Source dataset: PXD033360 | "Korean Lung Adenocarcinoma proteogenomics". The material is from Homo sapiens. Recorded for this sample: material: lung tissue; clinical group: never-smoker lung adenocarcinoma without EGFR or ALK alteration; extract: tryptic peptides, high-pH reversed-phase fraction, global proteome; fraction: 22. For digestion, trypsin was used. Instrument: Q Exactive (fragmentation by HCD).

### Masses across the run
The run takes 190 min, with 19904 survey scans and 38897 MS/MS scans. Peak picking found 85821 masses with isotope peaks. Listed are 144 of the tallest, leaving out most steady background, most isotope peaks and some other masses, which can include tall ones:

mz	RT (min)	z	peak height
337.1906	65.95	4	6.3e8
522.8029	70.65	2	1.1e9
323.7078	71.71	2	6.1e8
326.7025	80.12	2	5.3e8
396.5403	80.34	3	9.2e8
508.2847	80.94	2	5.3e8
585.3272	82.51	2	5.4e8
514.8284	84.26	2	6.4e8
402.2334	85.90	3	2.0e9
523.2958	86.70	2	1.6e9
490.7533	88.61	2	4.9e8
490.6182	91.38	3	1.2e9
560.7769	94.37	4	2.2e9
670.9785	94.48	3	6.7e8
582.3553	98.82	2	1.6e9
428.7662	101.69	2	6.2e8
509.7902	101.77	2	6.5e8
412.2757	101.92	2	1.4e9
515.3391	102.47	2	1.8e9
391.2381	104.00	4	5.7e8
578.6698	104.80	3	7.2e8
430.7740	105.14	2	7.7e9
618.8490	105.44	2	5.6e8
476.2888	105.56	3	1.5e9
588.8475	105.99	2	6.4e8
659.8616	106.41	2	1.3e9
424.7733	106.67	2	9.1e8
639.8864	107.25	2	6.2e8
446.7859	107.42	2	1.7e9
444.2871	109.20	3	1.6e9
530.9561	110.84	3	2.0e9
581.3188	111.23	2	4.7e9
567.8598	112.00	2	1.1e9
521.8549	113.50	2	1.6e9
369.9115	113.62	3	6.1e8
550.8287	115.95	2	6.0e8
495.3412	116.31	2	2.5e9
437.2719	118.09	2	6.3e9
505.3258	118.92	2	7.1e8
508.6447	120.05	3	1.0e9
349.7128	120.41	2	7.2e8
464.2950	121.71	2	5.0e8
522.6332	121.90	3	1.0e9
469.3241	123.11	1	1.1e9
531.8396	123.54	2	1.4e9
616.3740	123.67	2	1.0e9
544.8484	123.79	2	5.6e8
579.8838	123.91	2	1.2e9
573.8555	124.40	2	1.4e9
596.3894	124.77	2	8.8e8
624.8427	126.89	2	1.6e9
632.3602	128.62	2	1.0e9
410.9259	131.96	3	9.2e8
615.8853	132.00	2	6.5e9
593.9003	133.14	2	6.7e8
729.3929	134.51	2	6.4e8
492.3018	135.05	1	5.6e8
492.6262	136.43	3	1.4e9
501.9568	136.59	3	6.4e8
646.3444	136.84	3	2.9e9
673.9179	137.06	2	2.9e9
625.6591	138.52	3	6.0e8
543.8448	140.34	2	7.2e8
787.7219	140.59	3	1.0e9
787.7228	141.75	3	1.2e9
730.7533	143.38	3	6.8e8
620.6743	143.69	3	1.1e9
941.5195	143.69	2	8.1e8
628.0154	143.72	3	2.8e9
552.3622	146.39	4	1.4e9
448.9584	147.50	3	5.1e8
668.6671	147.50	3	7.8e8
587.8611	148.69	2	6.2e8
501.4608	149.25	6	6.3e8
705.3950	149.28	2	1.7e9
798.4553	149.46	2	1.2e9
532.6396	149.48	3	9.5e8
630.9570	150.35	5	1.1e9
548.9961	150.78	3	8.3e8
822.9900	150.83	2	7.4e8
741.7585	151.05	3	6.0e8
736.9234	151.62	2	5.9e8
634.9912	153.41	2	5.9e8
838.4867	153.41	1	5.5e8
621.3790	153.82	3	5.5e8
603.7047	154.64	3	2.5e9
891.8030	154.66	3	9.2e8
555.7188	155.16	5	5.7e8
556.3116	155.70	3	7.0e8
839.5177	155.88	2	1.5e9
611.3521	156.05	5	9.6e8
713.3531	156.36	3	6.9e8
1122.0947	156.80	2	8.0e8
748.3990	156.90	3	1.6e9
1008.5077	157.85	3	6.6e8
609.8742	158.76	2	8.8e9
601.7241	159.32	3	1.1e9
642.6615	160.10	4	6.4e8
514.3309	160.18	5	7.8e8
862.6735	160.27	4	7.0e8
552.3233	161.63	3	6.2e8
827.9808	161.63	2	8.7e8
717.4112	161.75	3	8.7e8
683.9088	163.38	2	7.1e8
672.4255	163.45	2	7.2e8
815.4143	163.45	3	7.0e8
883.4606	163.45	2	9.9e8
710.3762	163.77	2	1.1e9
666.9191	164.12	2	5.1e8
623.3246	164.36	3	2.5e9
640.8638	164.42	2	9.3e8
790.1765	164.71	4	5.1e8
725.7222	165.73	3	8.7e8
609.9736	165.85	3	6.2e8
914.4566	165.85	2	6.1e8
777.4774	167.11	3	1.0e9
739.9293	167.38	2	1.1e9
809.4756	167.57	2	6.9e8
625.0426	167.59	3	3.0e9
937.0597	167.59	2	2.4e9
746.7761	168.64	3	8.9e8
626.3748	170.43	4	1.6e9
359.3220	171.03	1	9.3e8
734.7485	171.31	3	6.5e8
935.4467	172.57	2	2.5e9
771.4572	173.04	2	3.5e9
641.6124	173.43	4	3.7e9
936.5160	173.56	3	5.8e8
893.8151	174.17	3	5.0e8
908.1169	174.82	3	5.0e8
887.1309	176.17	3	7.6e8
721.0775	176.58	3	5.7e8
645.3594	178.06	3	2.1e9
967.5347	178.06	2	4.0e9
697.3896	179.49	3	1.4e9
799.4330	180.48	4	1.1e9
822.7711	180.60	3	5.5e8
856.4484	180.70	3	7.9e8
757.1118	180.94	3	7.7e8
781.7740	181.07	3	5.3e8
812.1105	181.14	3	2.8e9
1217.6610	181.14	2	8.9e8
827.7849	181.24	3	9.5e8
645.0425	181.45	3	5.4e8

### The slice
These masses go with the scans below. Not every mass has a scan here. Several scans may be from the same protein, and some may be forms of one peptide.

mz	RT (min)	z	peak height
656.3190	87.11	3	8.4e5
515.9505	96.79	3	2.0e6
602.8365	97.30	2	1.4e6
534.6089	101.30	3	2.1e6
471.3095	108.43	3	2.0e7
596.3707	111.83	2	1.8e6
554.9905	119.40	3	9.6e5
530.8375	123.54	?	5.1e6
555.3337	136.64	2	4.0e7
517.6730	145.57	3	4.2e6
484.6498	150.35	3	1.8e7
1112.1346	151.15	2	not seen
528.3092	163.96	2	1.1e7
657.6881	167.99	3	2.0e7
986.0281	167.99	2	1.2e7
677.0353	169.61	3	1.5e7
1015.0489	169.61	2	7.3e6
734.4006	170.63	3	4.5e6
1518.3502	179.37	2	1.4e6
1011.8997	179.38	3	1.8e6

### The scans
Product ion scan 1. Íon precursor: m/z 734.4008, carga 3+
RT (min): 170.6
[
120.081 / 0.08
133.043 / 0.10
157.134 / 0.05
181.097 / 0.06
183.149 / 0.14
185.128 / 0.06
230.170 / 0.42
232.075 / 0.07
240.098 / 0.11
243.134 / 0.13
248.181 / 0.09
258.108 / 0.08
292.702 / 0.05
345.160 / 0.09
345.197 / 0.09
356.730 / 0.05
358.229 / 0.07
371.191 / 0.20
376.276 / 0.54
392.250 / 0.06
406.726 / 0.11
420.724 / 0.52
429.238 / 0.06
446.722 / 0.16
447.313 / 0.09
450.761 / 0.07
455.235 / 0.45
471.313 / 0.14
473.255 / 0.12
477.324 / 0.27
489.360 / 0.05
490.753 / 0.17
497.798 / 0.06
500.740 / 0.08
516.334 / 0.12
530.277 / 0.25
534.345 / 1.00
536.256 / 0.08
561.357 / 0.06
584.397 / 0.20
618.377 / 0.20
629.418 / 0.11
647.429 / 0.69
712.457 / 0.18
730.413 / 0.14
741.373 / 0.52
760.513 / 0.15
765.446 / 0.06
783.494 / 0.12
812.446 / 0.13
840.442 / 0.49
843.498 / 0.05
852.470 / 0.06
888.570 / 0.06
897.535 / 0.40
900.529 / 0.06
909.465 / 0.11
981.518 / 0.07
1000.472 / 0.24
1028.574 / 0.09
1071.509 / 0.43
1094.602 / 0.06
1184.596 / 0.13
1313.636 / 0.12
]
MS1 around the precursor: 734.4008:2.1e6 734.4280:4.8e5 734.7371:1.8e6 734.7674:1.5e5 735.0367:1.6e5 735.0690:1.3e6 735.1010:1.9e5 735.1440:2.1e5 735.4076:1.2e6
Best match: [TMT6plex]-DQGPNVC[Carbamidomethyl]ALQ[Deamidated]QILGTK[TMT6plex] (very likely, 95%)
Source protein: Periostin (POSTN, Q15063)
Explained peaks:
m/z 133.043: imm(C(cam))
m/z 157.134: internal-AL-CO
m/z 185.128: internal-AL
m/z 230.170: whole tag
m/z 232.075: internal-C[Carbamidomethyl]A
m/z 243.134: internal-LQ[Deamidated]
m/z 258.108: internal-Q[Deamidated]Q
m/z 345.160: internal-C[Carbamidomethyl]AL
m/z 345.197: b_1
m/z 371.191: internal-LQ[Deamidated]Q
m/z 376.276: y_1
m/z 473.255: b_2
m/z 477.324: y_2
m/z 516.334: y_3-H2O
m/z 530.277: b_3
m/z 534.345: y_3
m/z 629.418: y_4-H2O
m/z 647.429: y_4
m/z 741.373: b_5
m/z 760.513: y_5
m/z 812.446: a_6
m/z 840.442: b_6
m/z 888.570: y_6
m/z 1000.472: b_7
m/z 1071.509: b_8
m/z 1184.596: b_9
m/z 1313.636: b_10

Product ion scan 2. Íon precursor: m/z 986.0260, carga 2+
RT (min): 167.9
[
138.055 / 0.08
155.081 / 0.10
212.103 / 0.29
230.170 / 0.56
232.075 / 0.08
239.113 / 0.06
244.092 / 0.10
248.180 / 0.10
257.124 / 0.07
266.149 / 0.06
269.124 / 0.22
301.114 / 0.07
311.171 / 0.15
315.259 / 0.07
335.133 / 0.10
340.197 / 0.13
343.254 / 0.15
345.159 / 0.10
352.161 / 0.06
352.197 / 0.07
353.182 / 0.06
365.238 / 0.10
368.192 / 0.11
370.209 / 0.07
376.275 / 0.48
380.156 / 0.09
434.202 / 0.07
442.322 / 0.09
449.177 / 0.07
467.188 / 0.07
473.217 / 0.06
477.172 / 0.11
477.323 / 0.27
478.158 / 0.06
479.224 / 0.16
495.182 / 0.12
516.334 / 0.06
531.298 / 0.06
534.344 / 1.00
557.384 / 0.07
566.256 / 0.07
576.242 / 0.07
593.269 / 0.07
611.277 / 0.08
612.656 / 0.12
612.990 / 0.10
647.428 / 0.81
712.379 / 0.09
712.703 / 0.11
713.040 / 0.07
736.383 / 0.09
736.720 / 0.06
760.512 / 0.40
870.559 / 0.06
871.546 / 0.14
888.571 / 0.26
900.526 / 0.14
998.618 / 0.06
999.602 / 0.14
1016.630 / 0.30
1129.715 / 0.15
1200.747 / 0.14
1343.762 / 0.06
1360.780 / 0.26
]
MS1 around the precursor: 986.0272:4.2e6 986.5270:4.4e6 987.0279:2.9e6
Compared with scan 1, this peptide measures about 230.14 Da lighter. Recurring here: that scan's y_1, y_2, y_3, y_4, y_5 and y_6.
Best match: DQGPNVC[Carbamidomethyl]ALQQILGTK[TMT6plex] (near certain, 99%)
Source protein: Periostin (POSTN, Q15063)
Explained peaks:
m/z 155.081: internal-GP
m/z 212.103: internal-PN
m/z 230.170: whole tag
m/z 232.075: internal-C[Carbamidomethyl]A
m/z 244.092: b_2
m/z 257.124: internal-QQ
m/z 269.124: internal-GPN
m/z 301.114: b_3
m/z 311.171: internal-PNV
m/z 345.159: internal-C[Carbamidomethyl]AL
m/z 368.192: internal-GPNV
m/z 370.209: internal-LQQ
m/z 376.275: y_1
m/z 380.156: b_4-H2O
m/z 473.217: internal-C[Carbamidomethyl]ALQ
m/z 477.323: y_2
m/z 495.182: b_5-NH3
m/z 516.334: y_3-H2O
m/z 534.344: y_3
m/z 593.269: b_6-H2O
m/z 611.277: b_6
m/z 647.428: y_4
m/z 760.512: y_5
m/z 870.559: y_6-H2O
m/z 871.546: y_6-NH3
m/z 888.571: y_6
m/z 998.618: y_7-H2O
m/z 999.602: y_7-NH3
m/z 1016.630: y_7
m/z 1129.715: y_8
m/z 1200.747: y_9
m/z 1343.762: y_10-NH3
m/z 1360.780: y_10

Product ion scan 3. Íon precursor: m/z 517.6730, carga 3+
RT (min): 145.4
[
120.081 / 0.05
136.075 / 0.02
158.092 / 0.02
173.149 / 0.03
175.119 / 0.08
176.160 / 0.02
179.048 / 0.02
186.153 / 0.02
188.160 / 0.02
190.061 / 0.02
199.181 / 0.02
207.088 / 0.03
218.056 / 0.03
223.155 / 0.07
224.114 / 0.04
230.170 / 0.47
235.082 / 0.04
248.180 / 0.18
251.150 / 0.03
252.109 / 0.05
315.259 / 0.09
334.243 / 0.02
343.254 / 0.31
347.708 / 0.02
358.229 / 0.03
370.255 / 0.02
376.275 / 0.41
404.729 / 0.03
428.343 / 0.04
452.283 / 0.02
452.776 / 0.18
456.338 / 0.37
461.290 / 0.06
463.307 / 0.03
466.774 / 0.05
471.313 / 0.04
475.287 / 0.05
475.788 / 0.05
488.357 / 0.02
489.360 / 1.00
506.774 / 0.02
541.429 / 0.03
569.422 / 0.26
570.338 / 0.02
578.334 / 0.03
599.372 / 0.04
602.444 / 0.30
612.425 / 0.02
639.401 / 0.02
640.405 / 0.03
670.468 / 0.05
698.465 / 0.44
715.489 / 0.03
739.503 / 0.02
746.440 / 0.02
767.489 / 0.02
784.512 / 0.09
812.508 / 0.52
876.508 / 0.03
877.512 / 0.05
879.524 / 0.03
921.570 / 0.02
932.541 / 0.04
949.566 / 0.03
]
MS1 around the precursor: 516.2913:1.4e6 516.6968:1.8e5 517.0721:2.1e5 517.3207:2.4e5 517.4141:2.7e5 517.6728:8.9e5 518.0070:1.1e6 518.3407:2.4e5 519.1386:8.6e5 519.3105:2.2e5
Best match: [TMT6plex]-LILQ[Deamidated]NHILK[TMT6plex] (very likely, 95%)
Source protein: Periostin (POSTN, Q15063)
Explained peaks:
m/z 223.155: internal-HI-CO
m/z 224.114: internal-NH-CO
m/z 230.170: whole tag
m/z 251.150: internal-HI
m/z 252.109: internal-NH
m/z 315.259: a_1
m/z 343.254: b_1
m/z 370.255: y_4^2
m/z 376.275: y_1
m/z 428.343: a_2
m/z 456.338: b_2
m/z 466.774: b_6-NH3^2
m/z 475.287: b_6^2
m/z 475.788: b_6^2 M+1
m/z 489.360: y_2
m/z 541.429: a_3
m/z 569.422: b_3
m/z 602.444: y_3
m/z 670.468: a_4
m/z 698.465: b_4
m/z 739.503: y_4
m/z 784.512: a_5
m/z 812.508: b_5
m/z 921.570: a_6
m/z 932.541: b_6-NH3
m/z 949.566: b_6

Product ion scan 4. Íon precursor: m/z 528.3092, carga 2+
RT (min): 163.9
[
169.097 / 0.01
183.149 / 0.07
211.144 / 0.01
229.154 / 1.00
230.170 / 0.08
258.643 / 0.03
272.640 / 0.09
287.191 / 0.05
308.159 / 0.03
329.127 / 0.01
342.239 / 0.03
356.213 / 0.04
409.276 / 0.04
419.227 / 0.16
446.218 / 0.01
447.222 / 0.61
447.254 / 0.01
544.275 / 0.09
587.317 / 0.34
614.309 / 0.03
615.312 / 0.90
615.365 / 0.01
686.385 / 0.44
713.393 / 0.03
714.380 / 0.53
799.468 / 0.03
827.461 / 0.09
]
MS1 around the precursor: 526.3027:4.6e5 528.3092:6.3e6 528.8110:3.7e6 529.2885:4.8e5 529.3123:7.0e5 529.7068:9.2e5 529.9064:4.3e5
Best match: [TMT6plex]-GC[Carbamidomethyl]PAVLPI (near certain, 99%)
Source protein: Periostin (POSTN, Q15063)
Explained peaks:
m/z 169.097: internal-PA
m/z 211.144: y_2-H2O
m/z 229.154: y_2
m/z 230.170: whole tag
m/z 287.191: b_1
m/z 329.127: internal-C[Carbamidomethyl]PA
m/z 342.239: y_3
m/z 419.227: a_2
m/z 447.222: b_2
m/z 544.275: b_3
m/z 587.317: a_4
m/z 615.312: b_4
m/z 686.385: a_5
m/z 714.380: b_5
m/z 799.468: a_6
m/z 827.461: b_6

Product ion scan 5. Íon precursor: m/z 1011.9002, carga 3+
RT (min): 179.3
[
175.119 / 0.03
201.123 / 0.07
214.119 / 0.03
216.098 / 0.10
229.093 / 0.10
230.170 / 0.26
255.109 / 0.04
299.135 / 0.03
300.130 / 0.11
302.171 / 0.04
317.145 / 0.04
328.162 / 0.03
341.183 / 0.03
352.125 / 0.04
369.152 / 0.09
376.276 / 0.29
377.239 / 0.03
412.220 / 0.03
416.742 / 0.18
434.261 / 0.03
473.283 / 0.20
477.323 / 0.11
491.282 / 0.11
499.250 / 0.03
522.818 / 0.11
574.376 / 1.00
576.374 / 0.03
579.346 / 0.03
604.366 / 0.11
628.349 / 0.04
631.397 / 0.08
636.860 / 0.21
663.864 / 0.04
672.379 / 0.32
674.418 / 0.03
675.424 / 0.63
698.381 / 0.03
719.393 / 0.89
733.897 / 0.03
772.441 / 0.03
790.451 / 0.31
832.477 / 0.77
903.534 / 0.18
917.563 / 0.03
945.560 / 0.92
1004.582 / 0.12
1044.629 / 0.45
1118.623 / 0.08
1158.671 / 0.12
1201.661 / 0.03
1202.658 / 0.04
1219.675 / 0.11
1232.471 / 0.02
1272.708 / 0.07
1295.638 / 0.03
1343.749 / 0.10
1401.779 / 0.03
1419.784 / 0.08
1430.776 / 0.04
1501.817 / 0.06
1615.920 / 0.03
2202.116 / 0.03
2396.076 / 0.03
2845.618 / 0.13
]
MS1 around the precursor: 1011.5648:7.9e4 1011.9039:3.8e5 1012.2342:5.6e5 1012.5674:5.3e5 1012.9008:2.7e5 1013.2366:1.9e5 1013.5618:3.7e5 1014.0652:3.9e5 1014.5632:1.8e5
Best match: [TMT6plex]-FGGIDILVNNASAISLTNTLDTPTK[TMT6plex] (near certain, 99%)
Source protein: Hydroxysteroid dehydrogenase-like protein 2 (HSDL2, Q6YN16)
Explained peaks:
m/z 201.123: internal-IS
m/z 214.119: internal-VN
m/z 216.098: internal-TN
m/z 229.093: internal-NN
m/z 230.170: whole tag
m/z 299.135: internal-TNT-H2O
m/z 300.130: internal-NNA
m/z 302.171: internal-SLT
m/z 317.145: internal-TNT
m/z 328.162: internal-VNN
m/z 376.276: y_1
m/z 377.239: b_1
m/z 434.261: b_2
m/z 477.323: y_2
m/z 491.282: b_3
m/z 574.376: y_3
m/z 576.374: a_4
m/z 604.366: b_4
m/z 675.424: y_4
m/z 719.393: b_5
m/z 772.441: y_5-H2O
m/z 790.451: y_5
m/z 832.477: b_6
m/z 903.534: y_6
m/z 917.563: a_7
m/z 945.560: b_7
m/z 1004.582: y_7
m/z 1044.629: b_8
m/z 1118.623: y_8
m/z 1158.671: b_9
m/z 1201.661: y_9-H2O
m/z 1202.658: y_9-H2O M+1
m/z 1219.675: y_9
m/z 1272.708: b_10
m/z 1343.749: b_11
m/z 1401.779: y_11-H2O
m/z 1419.784: y_11
m/z 1430.776: b_12
m/z 1501.817: b_13

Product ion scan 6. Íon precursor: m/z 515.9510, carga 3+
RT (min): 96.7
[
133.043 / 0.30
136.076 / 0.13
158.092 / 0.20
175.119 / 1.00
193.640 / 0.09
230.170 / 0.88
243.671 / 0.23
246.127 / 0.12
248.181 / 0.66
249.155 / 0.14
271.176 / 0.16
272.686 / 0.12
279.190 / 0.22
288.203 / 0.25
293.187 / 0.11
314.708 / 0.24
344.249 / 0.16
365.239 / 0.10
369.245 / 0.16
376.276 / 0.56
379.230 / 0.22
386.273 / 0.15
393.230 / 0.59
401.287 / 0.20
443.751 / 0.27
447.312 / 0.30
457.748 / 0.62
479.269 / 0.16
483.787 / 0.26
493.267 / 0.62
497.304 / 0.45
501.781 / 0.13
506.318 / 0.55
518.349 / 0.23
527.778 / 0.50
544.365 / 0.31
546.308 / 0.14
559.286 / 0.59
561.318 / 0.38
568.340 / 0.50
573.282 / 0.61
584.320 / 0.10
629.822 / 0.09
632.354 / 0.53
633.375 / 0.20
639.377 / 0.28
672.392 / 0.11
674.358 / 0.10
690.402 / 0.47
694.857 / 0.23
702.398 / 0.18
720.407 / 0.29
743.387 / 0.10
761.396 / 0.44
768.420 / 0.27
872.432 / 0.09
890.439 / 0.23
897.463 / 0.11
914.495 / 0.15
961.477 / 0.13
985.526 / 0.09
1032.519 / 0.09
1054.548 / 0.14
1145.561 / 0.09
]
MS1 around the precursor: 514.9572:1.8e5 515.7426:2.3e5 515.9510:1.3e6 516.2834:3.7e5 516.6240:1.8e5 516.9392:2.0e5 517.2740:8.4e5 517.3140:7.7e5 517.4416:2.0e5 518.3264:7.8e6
Best match: [TMT6plex]-RQAAEEAC[Carbamidomethyl]ILR (near certain, 99%)
Source protein: C-type lectin domain family 14 member A (CLEC14A, Q86T13)
Explained peaks:
m/z 133.043: imm(C(cam))
m/z 158.092: y_1-NH3
m/z 175.119: y_1
m/z 193.640: b_1^2
m/z 230.170: whole tag
m/z 249.155: b_2-NH3^2
m/z 271.176: y_2-NH3
m/z 288.203: y_2
m/z 293.187: b_3^2
m/z 386.273: b_1
m/z 393.230: b_5^2
m/z 401.287: y_3
m/z 457.748: b_6^2
m/z 493.267: b_7^2
m/z 497.304: b_2-NH3
m/z 561.318: y_4
m/z 568.340: b_3-NH3
m/z 573.282: b_8^2
m/z 629.822: b_9^2
m/z 632.354: y_5
m/z 639.377: b_4-NH3
m/z 743.387: y_6-H2O
m/z 761.396: y_6
m/z 768.420: b_5-NH3
m/z 872.432: y_7-H2O
m/z 890.439: y_7
m/z 897.463: b_6-NH3
m/z 914.495: b_6
m/z 961.477: y_8
m/z 985.526: b_7
m/z 1032.519: y_9
m/z 1145.561: b_8

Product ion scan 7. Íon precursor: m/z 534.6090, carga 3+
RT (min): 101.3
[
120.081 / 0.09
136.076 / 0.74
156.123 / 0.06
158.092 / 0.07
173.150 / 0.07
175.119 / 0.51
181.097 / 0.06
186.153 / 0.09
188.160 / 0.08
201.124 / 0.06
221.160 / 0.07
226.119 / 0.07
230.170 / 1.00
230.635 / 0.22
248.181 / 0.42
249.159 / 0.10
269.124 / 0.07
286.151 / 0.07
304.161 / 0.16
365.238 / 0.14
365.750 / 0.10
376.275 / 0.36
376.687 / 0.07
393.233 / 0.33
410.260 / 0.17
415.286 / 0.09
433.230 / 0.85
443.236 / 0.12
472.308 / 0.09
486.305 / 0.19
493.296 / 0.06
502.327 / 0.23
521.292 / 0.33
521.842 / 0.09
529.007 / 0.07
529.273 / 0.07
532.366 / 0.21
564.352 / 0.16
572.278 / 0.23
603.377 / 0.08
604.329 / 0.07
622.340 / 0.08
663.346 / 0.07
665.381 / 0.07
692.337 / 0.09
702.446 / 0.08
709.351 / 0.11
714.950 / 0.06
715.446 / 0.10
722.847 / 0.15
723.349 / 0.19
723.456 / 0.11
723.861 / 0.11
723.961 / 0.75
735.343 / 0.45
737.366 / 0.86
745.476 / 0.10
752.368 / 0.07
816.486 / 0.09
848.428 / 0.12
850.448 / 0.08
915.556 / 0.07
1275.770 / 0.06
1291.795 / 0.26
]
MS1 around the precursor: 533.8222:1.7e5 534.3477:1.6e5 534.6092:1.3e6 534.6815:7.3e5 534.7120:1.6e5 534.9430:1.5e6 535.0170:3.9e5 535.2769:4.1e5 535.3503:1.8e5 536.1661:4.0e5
Best match: [TMT6plex]-YQTDLYERER (near certain, 99%)
Source protein: Peptidyl-prolyl cis-trans isomerase-like 4 (PPIL4, Q8WUA2)
Explained peaks:
m/z 136.076: imm(Y)
m/z 158.092: y_1-NH3
m/z 175.119: y_1
m/z 230.170: whole tag
m/z 230.635: y_3^2
m/z 286.151: y_2-H2O
m/z 304.161: y_2
m/z 365.238: a_1
m/z 376.687: y_5^2
m/z 393.233: b_1
m/z 433.230: y_6^2
m/z 443.236: y_3-NH3
m/z 493.296: a_2
m/z 521.292: b_2
m/z 572.278: y_4-NH3
m/z 604.329: b_3-H2O
m/z 622.340: b_3
m/z 735.343: y_5-NH3
m/z 737.366: b_4
m/z 752.368: y_5
m/z 848.428: y_6-NH3
m/z 850.448: b_5

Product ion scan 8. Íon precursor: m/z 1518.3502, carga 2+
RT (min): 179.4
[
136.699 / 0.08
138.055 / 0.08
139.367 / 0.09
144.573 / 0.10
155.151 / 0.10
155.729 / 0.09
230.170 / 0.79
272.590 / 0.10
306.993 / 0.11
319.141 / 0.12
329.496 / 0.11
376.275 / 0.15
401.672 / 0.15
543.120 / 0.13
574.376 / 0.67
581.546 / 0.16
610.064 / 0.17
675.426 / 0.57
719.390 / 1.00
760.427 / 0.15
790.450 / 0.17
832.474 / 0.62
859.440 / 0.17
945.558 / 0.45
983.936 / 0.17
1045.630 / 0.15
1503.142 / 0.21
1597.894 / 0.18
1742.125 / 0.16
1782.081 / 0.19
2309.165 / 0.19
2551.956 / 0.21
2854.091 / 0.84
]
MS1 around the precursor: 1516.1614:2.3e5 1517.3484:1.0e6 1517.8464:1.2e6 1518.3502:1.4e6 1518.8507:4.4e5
Best match: [TMT6plex]-FGGIDILVNNASAISLTNTLDTPTK[TMT6plex] as its M+2 isotope (very likely, 90%)
Source protein: Hydroxysteroid dehydrogenase-like protein 2 (HSDL2, Q6YN16)
Explained peaks:
m/z 230.170: whole tag
m/z 376.275: y_1
m/z 574.376: y_3
m/z 675.426: y_4
m/z 719.390: b_5
m/z 790.450: y_5
m/z 832.474: b_6
m/z 945.558: b_7

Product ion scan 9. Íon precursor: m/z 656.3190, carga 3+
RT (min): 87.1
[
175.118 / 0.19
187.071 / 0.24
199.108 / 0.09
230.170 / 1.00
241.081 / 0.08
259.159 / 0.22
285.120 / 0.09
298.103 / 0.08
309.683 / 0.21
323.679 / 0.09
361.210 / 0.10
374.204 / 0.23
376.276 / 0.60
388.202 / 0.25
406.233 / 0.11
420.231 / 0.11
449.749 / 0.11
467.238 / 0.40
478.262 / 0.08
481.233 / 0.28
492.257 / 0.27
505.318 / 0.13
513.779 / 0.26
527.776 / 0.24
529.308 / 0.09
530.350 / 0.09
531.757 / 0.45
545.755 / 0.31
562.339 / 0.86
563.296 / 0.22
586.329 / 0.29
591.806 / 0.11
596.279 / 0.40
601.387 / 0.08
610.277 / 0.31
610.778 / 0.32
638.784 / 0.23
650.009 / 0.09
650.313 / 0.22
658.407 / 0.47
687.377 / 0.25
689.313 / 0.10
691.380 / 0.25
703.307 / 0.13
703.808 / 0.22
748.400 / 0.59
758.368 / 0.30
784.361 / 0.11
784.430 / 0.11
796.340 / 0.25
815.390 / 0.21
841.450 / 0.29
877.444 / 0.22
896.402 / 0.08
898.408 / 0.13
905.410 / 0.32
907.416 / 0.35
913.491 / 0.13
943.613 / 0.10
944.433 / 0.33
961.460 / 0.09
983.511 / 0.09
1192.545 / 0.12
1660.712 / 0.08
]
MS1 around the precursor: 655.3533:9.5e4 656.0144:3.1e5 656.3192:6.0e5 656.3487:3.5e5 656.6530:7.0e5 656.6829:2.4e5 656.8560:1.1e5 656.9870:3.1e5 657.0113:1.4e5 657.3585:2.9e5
Best match: [TMT6plex]-MREEGEEEGEGEK[TMT6plex] (near certain, 99%)
Source protein: Interferon-induced protein with tetratricopeptide repeats 2 (IFIT2, P09913)
Explained peaks:
m/z 187.071: internal-EG
m/z 230.170: whole tag
m/z 259.159: b_2^2
m/z 323.679: b_3^2
m/z 361.210: b_1
m/z 376.276: y_1
m/z 388.202: b_4^2
m/z 481.233: b_6^2
m/z 505.318: y_2
m/z 545.755: b_7^2
m/z 562.339: y_3
m/z 610.277: b_8^2
m/z 610.778: b_8^2 M+1
m/z 638.784: b_9^2
m/z 650.313: parent-H2O^3
m/z 691.380: y_4
m/z 703.307: b_10^2
m/z 703.808: b_10^2 M+1
m/z 748.400: y_5
m/z 758.368: b_4-NH3
m/z 796.340: b_12^2
m/z 815.390: b_5-NH3
m/z 877.444: y_6
m/z 944.433: b_6-NH3
m/z 961.460: b_6
m/z 1192.545: y_9

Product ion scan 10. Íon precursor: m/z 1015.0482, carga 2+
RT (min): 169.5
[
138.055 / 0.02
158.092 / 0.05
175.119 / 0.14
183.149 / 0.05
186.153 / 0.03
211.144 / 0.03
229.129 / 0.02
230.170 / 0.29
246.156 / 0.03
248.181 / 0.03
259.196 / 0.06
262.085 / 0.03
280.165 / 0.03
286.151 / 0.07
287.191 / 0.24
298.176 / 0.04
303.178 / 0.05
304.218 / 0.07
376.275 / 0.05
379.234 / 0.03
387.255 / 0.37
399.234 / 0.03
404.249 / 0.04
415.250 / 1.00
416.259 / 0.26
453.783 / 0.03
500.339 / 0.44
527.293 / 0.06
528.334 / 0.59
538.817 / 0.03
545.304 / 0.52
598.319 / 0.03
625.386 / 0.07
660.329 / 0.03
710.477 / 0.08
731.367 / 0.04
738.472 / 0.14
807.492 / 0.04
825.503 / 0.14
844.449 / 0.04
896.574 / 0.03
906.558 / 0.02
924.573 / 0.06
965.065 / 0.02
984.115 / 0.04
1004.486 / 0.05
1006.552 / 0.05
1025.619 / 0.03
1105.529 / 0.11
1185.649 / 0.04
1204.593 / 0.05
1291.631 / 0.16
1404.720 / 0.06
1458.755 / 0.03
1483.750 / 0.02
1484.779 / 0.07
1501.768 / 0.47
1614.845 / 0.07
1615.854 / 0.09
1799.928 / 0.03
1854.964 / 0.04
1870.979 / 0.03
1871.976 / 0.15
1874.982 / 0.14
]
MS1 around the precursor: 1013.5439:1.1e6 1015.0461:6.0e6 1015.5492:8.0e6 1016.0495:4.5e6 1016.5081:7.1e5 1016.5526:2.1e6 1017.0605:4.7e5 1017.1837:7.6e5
Best match: [TMT6plex]-GQLPISVTC[Carbamidomethyl]IADEIGAR (near certain, 99%)
Source protein: C-type lectin domain family 14 member A (CLEC14A, Q86T13)
Explained peaks:
m/z 158.092: y_1-NH3
m/z 175.119: y_1
m/z 183.149: internal-LP-CO
m/z 211.144: internal-LP
m/z 229.129: y_2-NH3
m/z 230.170: whole tag
m/z 246.156: y_2
m/z 259.196: a_1
m/z 262.085: internal-TC[Carbamidomethyl]
m/z 280.165: internal-PIS-H2O
m/z 286.151: y_3-NH3
m/z 287.191: b_1
m/z 298.176: internal-PIS
m/z 303.178: y_3
m/z 387.255: a_2
m/z 399.234: y_4-NH3
m/z 415.250: b_2
m/z 416.259: y_4
m/z 500.339: a_3
m/z 527.293: y_5-H2O
m/z 528.334: b_3
m/z 545.304: y_5
m/z 625.386: b_4
m/z 660.329: y_6
m/z 710.477: a_5
m/z 731.367: y_7
m/z 738.472: b_5
m/z 807.492: b_6-H2O
m/z 825.503: b_6
m/z 844.449: y_8
m/z 896.574: a_7
m/z 906.558: b_7-H2O
m/z 924.573: b_7
m/z 1004.486: y_9
m/z 1025.619: b_8
m/z 1105.529: y_10
m/z 1185.649: b_9
m/z 1204.593: y_11
m/z 1291.631: y_12
m/z 1404.720: y_13
m/z 1483.750: y_14-H2O
m/z 1501.768: y_14
m/z 1614.845: y_15
m/z 1615.854: y_15 M+1

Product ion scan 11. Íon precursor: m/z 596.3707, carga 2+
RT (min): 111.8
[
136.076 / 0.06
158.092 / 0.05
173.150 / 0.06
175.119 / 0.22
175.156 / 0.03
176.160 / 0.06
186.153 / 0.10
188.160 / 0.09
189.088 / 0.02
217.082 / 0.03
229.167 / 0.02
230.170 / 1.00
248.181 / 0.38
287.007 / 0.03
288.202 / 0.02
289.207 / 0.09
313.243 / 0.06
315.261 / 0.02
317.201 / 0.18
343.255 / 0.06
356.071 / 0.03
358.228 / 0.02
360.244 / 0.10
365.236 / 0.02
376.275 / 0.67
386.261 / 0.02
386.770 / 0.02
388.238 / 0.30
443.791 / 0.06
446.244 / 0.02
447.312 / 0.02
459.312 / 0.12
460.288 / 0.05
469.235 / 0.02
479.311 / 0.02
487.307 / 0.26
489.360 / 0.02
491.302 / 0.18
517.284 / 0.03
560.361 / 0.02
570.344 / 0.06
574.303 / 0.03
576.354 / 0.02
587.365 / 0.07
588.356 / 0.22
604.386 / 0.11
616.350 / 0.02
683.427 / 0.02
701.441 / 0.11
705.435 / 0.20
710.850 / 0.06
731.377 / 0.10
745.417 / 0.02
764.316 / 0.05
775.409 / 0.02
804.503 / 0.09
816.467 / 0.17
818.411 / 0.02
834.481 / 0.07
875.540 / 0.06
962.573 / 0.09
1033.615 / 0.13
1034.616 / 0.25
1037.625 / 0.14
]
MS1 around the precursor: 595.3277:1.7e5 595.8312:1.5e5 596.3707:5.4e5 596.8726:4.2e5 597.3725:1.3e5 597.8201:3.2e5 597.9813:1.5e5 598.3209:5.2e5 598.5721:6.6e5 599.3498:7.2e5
Best match: [TMT6plex]-SAVTIDK[TMT6plex] (near certain, 99%)
Source protein: Protein FAM185A (FAM185A, Q8N0U4)
Explained peaks:
m/z 230.170: whole tag
m/z 289.207: a_1
m/z 317.201: b_1
m/z 360.244: a_2
m/z 376.275: y_1
m/z 388.238: b_2
m/z 459.312: a_3
m/z 487.307: b_3
m/z 491.302: y_2
m/z 560.361: a_4
m/z 570.344: b_4-H2O
m/z 587.365: parent-H2O^2
m/z 588.356: b_4
m/z 604.386: y_3
m/z 683.427: b_5-H2O
m/z 701.441: b_5
m/z 705.435: y_4
m/z 804.503: y_5
m/z 816.467: b_6
m/z 875.540: y_6
Probable co-eluting peptide: [TMT6plex]-TDAVDSVVR, 2+, precursor 595.83. Ions: y_1 175.119, b_2 446.244, y_4 460.288, b_3 517.284, b_4 616.350, b_5 731.377, y_7 745.417, b_6 818.411

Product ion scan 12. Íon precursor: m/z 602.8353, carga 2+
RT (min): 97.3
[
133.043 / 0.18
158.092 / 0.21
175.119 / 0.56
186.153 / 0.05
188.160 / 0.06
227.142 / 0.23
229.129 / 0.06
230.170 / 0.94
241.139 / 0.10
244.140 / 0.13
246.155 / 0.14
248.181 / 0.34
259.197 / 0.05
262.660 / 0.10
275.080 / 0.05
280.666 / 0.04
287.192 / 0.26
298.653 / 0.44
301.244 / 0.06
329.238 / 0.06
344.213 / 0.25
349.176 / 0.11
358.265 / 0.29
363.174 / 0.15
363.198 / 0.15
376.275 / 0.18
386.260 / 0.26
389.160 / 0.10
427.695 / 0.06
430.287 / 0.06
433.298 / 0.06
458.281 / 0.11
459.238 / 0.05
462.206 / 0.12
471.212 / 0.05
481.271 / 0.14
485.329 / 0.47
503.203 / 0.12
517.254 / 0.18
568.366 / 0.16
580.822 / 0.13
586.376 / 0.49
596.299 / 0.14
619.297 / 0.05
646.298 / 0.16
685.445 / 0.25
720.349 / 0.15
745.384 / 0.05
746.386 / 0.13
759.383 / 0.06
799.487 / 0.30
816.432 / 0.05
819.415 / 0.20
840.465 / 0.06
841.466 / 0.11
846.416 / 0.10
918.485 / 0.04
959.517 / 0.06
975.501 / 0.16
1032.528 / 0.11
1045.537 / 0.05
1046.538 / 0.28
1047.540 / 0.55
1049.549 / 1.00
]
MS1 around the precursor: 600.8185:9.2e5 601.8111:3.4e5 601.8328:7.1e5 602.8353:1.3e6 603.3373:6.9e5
Best match: [TMT6plex]-GVVTVNC[Carbamidomethyl]AR (near certain, 99%)
Source protein: Periostin (POSTN, Q15063)
Explained peaks:
m/z 133.043: imm(C(cam))
m/z 158.092: y_1-NH3
m/z 175.119: y_1
m/z 229.129: y_2-NH3
m/z 230.170: whole tag
m/z 246.155: y_2
m/z 259.197: a_1
m/z 287.192: b_1
m/z 358.265: a_2
m/z 386.260: b_2
m/z 389.160: y_3-NH3
m/z 485.329: b_3
m/z 503.203: y_4-NH3
m/z 568.366: b_4-H2O
m/z 586.376: b_4
m/z 619.297: y_5
m/z 685.445: b_5
m/z 720.349: y_6
m/z 799.487: b_6
m/z 819.415: y_7
m/z 918.485: y_8
m/z 959.517: b_7

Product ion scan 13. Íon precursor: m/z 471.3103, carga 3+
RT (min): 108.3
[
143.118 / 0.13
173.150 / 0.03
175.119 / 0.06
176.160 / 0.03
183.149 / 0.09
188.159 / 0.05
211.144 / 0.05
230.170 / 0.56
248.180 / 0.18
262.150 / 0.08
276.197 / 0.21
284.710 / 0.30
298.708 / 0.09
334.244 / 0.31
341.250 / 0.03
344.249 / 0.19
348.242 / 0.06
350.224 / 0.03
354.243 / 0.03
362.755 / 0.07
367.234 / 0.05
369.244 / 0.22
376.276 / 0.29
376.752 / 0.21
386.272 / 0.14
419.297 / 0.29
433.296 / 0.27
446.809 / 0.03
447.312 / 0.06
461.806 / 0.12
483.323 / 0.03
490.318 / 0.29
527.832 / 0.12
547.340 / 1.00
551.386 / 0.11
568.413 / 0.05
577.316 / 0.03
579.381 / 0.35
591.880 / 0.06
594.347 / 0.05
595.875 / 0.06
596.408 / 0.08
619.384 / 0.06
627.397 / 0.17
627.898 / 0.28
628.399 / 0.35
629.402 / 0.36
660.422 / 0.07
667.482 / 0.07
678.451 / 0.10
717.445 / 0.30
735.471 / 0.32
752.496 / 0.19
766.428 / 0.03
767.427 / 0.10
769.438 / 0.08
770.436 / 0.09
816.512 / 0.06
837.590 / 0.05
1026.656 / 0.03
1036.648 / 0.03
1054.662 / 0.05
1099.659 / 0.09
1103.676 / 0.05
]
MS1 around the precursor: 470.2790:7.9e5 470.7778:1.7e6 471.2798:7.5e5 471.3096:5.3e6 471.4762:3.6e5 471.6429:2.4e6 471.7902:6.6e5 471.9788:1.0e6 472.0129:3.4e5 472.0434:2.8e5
Best match: [TMT6plex]-RPIVGLGGGK[TMT6plex] (near certain, 99%)
Source protein: Four and a half LIM domains protein 3 (FHL3, Q13643)
Explained peaks:
m/z 183.149: internal-PI-CO
m/z 211.144: internal-PI
m/z 230.170: whole tag
m/z 298.708: b_3^2
m/z 348.242: b_4^2
m/z 367.234: internal-PIVG
m/z 376.276: y_1
m/z 376.752: b_5^2
m/z 386.272: b_1
m/z 433.296: y_2
m/z 461.806: b_7^2
m/z 483.323: b_2
m/z 490.318: y_3
m/z 547.340: y_4
m/z 568.413: a_3
m/z 579.381: b_3-NH3
m/z 596.408: b_3
m/z 660.422: y_5
m/z 678.451: b_4-NH3
m/z 717.445: y_6
m/z 735.471: b_5-NH3
m/z 752.496: b_5
m/z 816.512: y_7
m/z 1026.656: y_9
m/z 1036.648: b_9

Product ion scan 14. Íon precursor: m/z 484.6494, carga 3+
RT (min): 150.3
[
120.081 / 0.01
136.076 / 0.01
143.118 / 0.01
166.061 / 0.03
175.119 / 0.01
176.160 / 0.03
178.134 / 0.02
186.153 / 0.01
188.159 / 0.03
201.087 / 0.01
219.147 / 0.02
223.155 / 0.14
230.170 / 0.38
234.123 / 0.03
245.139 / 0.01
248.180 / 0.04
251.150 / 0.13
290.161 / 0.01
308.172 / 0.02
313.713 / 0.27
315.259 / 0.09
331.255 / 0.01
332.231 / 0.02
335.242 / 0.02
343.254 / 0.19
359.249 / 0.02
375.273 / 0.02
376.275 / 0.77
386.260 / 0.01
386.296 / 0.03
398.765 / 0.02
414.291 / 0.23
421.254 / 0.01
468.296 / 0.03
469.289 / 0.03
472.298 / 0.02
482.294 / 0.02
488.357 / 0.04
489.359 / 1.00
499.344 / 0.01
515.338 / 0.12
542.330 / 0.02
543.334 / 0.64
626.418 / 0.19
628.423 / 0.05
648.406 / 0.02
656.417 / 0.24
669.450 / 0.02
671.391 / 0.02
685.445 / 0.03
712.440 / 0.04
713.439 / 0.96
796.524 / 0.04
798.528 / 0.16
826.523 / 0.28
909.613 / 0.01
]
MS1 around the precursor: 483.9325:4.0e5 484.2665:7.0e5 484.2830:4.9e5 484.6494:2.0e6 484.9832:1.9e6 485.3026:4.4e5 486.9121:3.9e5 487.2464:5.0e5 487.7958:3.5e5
Best match: [TMT6plex]-LAELGLHLK[TMT6plex] (near certain, 99%)
Source protein: Calcium-binding and coiled-coil domain-containing protein 1 (CALCOCO1, Q9P1Z2)
Explained peaks:
m/z 201.087: internal-AE
m/z 223.155: internal-LH-CO
m/z 230.170: whole tag
m/z 251.150: internal-LH
m/z 308.172: internal-GLH
m/z 313.713: y_3^2
m/z 315.259: a_1
m/z 343.254: b_1
m/z 359.249: y_1-NH3
m/z 376.275: y_1
m/z 386.296: a_2
m/z 398.765: y_5^2
m/z 414.291: b_2
m/z 421.254: internal-LGLH
m/z 482.294: b_7^2
m/z 489.359: y_2
m/z 515.338: a_3
m/z 543.334: b_3
m/z 626.418: y_3
m/z 628.423: a_4
m/z 656.417: b_4
m/z 685.445: a_5
m/z 713.439: b_5
m/z 796.524: y_5
m/z 798.528: a_6
m/z 826.523: b_6
m/z 909.613: y_6

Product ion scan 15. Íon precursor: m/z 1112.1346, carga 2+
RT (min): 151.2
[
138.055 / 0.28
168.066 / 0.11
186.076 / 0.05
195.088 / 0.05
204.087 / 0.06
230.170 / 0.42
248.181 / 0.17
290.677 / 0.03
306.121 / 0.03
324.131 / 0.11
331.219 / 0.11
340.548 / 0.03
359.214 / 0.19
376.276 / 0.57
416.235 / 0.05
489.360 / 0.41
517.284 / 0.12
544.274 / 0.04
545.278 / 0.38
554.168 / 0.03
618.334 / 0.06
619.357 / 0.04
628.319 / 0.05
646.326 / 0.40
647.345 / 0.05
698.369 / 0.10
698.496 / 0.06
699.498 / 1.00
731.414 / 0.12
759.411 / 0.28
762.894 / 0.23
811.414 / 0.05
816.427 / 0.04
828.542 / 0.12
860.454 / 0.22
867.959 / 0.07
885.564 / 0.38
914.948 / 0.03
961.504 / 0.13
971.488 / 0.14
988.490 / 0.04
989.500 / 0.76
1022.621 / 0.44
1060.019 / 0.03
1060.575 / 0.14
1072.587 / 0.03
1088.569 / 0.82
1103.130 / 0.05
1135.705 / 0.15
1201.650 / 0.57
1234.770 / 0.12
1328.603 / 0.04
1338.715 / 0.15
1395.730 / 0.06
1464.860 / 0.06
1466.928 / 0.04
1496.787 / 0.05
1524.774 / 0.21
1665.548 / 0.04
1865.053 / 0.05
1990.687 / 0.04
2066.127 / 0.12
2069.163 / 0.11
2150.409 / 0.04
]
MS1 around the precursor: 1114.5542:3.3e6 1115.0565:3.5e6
Best match: [TMT6plex]-EGETITEVIHGEPIIK[TMT6plex] (near certain, 99%)
Source protein: Periostin (POSTN, Q15063)
Explained peaks:
m/z 195.088: internal-HG
m/z 230.170: whole tag
m/z 306.121: internal-HGE-H2O
m/z 324.131: internal-HGE
m/z 331.219: a_1
m/z 359.214: b_1
m/z 376.276: y_1
m/z 416.235: b_2
m/z 489.360: y_2
m/z 517.284: a_3
m/z 545.278: b_3
m/z 618.334: a_4
m/z 628.319: b_4-H2O
m/z 646.326: b_4
m/z 698.369: b_11^2
m/z 699.498: y_4
m/z 731.414: a_5
m/z 759.411: b_5
m/z 762.894: b_12^2
m/z 811.414: b_13^2
m/z 828.542: y_5
m/z 860.454: b_6
m/z 867.959: b_14^2
m/z 885.564: y_6
m/z 961.504: a_7
m/z 971.488: b_7-H2O
m/z 989.500: b_7
m/z 1022.621: y_7
m/z 1060.575: a_8
m/z 1088.569: b_8
m/z 1103.130: parent-H2O^2
m/z 1135.705: y_8
m/z 1201.650: b_9
m/z 1234.770: y_9
m/z 1338.715: b_10
m/z 1395.730: b_11
m/z 1464.860: y_11
m/z 1496.787: a_12
m/z 1524.774: b_12
m/z 1865.053: y_15

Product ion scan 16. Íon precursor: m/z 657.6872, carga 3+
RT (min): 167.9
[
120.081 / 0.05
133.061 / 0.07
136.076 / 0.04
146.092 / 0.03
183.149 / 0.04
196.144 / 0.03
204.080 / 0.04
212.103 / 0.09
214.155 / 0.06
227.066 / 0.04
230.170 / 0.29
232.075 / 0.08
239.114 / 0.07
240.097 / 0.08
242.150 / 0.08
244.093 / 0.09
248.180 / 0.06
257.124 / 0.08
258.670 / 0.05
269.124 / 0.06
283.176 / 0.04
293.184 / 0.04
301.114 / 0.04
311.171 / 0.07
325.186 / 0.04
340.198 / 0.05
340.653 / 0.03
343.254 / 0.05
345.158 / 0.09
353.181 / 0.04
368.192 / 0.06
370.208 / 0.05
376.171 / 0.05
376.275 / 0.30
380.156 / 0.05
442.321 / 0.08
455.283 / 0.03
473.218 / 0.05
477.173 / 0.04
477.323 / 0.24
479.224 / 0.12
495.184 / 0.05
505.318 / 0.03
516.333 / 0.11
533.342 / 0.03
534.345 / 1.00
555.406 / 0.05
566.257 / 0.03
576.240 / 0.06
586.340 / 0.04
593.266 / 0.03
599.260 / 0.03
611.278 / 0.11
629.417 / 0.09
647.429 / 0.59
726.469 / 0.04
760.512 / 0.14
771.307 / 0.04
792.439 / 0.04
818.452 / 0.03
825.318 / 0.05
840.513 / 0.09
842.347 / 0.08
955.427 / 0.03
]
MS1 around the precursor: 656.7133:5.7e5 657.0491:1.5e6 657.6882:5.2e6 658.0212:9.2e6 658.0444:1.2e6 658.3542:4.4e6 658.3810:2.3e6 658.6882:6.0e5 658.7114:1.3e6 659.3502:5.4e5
Same neutral mass as scan 2, at another charge and at about the same time. The peaks in common include scan 2's b_2, b_3, b_6, y_1, y_2, y_3, y_4 and y_5.
Best match: DQGPNVC[Carbamidomethyl]ALQQILGTK[TMT6plex] (near certain, 99%)
Source protein: Periostin (POSTN, Q15063)
Explained peaks:
m/z 204.080: internal-C[Carbamidomethyl]A-CO
m/z 212.103: internal-PN
m/z 214.155: internal-LQ-CO
m/z 227.066: b_2-NH3
m/z 230.170: whole tag
m/z 232.075: internal-C[Carbamidomethyl]A
m/z 242.150: internal-LQ
m/z 244.093: b_2
m/z 257.124: internal-QQ
m/z 258.670: y_3-H2O^2
m/z 269.124: internal-GPN
m/z 301.114: b_3
m/z 311.171: internal-PNV
m/z 345.158: internal-C[Carbamidomethyl]AL
m/z 368.192: internal-GPNV
m/z 370.208: internal-LQQ
m/z 376.275: y_1
m/z 380.156: b_4-H2O
m/z 473.218: internal-C[Carbamidomethyl]ALQ
m/z 477.323: y_2
m/z 495.184: b_5-NH3
m/z 516.333: y_3-H2O
m/z 534.345: y_3
m/z 593.266: b_6-H2O
m/z 611.278: b_6
m/z 629.417: y_4-H2O
m/z 647.429: y_4
m/z 760.512: y_5
m/z 771.307: b_7
m/z 825.318: b_8-NH3
m/z 842.347: b_8
m/z 955.427: b_9

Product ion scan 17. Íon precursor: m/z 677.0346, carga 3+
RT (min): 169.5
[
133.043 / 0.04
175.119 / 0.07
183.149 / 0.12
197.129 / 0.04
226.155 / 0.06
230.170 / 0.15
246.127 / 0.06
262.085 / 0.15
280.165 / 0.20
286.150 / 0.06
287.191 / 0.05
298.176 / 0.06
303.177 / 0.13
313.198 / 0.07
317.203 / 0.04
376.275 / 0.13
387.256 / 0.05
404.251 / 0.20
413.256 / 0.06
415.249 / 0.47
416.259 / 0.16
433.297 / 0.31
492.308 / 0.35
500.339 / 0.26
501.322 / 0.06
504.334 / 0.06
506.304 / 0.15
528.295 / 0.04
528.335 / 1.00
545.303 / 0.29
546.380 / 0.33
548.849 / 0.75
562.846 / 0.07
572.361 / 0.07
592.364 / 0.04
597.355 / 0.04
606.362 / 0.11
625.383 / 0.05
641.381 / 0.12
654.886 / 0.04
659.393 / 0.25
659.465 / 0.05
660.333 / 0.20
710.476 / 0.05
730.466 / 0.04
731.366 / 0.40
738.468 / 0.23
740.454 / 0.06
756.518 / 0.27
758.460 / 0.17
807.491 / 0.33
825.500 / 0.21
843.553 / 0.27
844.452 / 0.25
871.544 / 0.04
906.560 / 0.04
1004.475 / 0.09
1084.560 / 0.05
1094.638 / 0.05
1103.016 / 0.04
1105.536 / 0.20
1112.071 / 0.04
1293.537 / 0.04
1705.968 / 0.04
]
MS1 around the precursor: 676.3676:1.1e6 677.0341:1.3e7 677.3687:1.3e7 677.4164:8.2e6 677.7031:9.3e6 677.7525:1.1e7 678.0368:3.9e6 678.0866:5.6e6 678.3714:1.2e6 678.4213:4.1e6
Same neutral mass as scan 10, at another charge and at about the same time. Shared peaks include scan 10's y_3, y_4, y_5, y_6, y_7, y_8, y_9 and y_10.
Best match: [TMT6plex]-GQLPISVTC[Carbamidomethyl]IADEIGAR (near certain, 99%)
Source protein: C-type lectin domain family 14 member A (CLEC14A, Q86T13)
Explained peaks:
m/z 133.043: imm(C(cam))
m/z 175.119: y_1
m/z 230.170: whole tag
m/z 262.085: internal-TC[Carbamidomethyl]
m/z 280.165: internal-PIS-H2O
m/z 286.150: y_3-NH3
m/z 287.191: b_1
m/z 298.176: internal-PIS
m/z 303.177: y_3
m/z 387.256: a_2
m/z 415.249: b_2
m/z 416.259: y_4
m/z 500.339: a_3
m/z 528.335: b_3
m/z 545.303: y_5
m/z 625.383: b_4
m/z 660.333: y_6
m/z 710.476: a_5
m/z 731.366: y_7
m/z 738.468: b_5
m/z 807.491: b_6-H2O
m/z 825.500: b_6
m/z 844.452: y_8
m/z 906.560: b_7-H2O
m/z 1004.475: y_9
m/z 1105.536: y_10

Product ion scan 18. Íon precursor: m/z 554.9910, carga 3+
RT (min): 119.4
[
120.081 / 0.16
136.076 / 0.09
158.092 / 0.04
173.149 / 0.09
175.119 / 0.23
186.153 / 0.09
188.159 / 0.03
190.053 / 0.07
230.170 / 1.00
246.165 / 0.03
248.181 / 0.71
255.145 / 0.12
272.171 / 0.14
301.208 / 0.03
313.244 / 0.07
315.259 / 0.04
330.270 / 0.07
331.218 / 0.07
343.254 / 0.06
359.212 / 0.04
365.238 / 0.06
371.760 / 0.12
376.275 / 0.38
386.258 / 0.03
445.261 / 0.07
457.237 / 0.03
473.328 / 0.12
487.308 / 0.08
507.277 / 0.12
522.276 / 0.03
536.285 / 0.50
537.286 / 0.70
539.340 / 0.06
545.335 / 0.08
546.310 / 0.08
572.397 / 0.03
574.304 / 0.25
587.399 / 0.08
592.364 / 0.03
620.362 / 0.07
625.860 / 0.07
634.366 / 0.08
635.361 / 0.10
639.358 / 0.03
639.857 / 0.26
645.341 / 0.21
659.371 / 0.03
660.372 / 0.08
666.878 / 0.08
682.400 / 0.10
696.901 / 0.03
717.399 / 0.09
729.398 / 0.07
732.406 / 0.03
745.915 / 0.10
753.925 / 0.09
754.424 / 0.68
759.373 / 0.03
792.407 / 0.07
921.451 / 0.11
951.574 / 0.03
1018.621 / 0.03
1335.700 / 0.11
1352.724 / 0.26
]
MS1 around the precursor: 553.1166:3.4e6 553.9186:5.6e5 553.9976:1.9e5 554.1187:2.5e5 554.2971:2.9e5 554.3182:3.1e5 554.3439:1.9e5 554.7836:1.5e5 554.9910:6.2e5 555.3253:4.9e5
Best match: [TMT6plex]-TNEAFEK[TMT6plex]LPR (near certain, 99%)
Source protein: Periostin (POSTN, Q15063)
Explained peaks:
m/z 120.081: imm(F)
m/z 158.092: y_1-NH3
m/z 175.119: y_1
m/z 230.170: whole tag
m/z 255.145: y_2-NH3
m/z 272.171: y_2
m/z 331.218: b_1
m/z 371.760: y_4^2
m/z 445.261: b_2
m/z 545.335: y_7^2
m/z 546.310: a_3
m/z 574.304: b_3
m/z 639.857: b_7^2
m/z 645.341: b_4
m/z 666.878: y_9^2
m/z 792.407: b_5
m/z 921.451: b_6
m/z 1018.621: y_6

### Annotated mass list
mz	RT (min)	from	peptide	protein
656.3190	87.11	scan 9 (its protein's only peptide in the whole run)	[TMT6plex]-MREEGEEEGEGEK[TMT6plex]	IFIT2 (rests on one peptide)
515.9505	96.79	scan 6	[TMT6plex]-RQAAEEAC[Carbamidomethyl]ILR	CLEC14A
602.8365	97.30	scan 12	[TMT6plex]-GVVTVNC[Carbamidomethyl]AR	POSTN
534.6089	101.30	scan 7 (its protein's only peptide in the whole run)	[TMT6plex]-YQTDLYERER	PPIL4 (rests on one peptide)
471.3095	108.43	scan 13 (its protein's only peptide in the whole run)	[TMT6plex]-RPIVGLGGGK[TMT6plex]	FHL3 (rests on one peptide)
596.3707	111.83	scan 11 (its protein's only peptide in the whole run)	[TMT6plex]-SAVTIDK[TMT6plex]	FAM185A (rests on one peptide)
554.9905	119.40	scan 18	[TMT6plex]-TNEAFEK[TMT6plex]LPR	POSTN
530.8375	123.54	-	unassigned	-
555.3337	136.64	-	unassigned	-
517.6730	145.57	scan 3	[TMT6plex]-LILQ[Deamidated]NHILK[TMT6plex]	POSTN
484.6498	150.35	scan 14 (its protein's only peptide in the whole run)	[TMT6plex]-LAELGLHLK[TMT6plex]	CALCOCO1 (rests on one peptide)
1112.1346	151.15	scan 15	[TMT6plex]-EGETITEVIHGEPIIK[TMT6plex]	POSTN
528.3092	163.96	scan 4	[TMT6plex]-GC[Carbamidomethyl]PAVLPI	POSTN
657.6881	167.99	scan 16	DQGPNVC[Carbamidomethyl]ALQQILGTK[TMT6plex]	POSTN
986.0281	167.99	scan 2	DQGPNVC[Carbamidomethyl]ALQQILGTK[TMT6plex]	POSTN
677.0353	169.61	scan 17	[TMT6plex]-GQLPISVTC[Carbamidomethyl]IADEIGAR	CLEC14A
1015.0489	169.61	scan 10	[TMT6plex]-GQLPISVTC[Carbamidomethyl]IADEIGAR	CLEC14A
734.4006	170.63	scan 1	[TMT6plex]-DQGPNVC[Carbamidomethyl]ALQ[Deamidated]QILGTK[TMT6plex]	POSTN
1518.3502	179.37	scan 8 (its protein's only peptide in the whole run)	[TMT6plex]-FGGIDILVNNASAISLTNTLDTPTK[TMT6plex] as its M+2 isotope	HSDL2 (rests on one peptide)
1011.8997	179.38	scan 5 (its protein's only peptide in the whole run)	[TMT6plex]-FGGIDILVNNASAISLTNTLDTPTK[TMT6plex]	HSDL2 (rests on one peptide)

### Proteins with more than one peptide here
- Scans 1, 2, 3, 4, 12, 15, 16 and 18: 6 peptides of Periostin (POSTN, Q15063). These scans cover residues 38-53, 91-98, 202-210, 275-284, 427-435 and 716-731 of its 836 residues.
- Scans 6, 10 and 17: 2 peptides of C-type lectin domain family 14 member A (CLEC14A, Q86T13). These scans cover residues 47-57 and 218-234 of its 490 residues.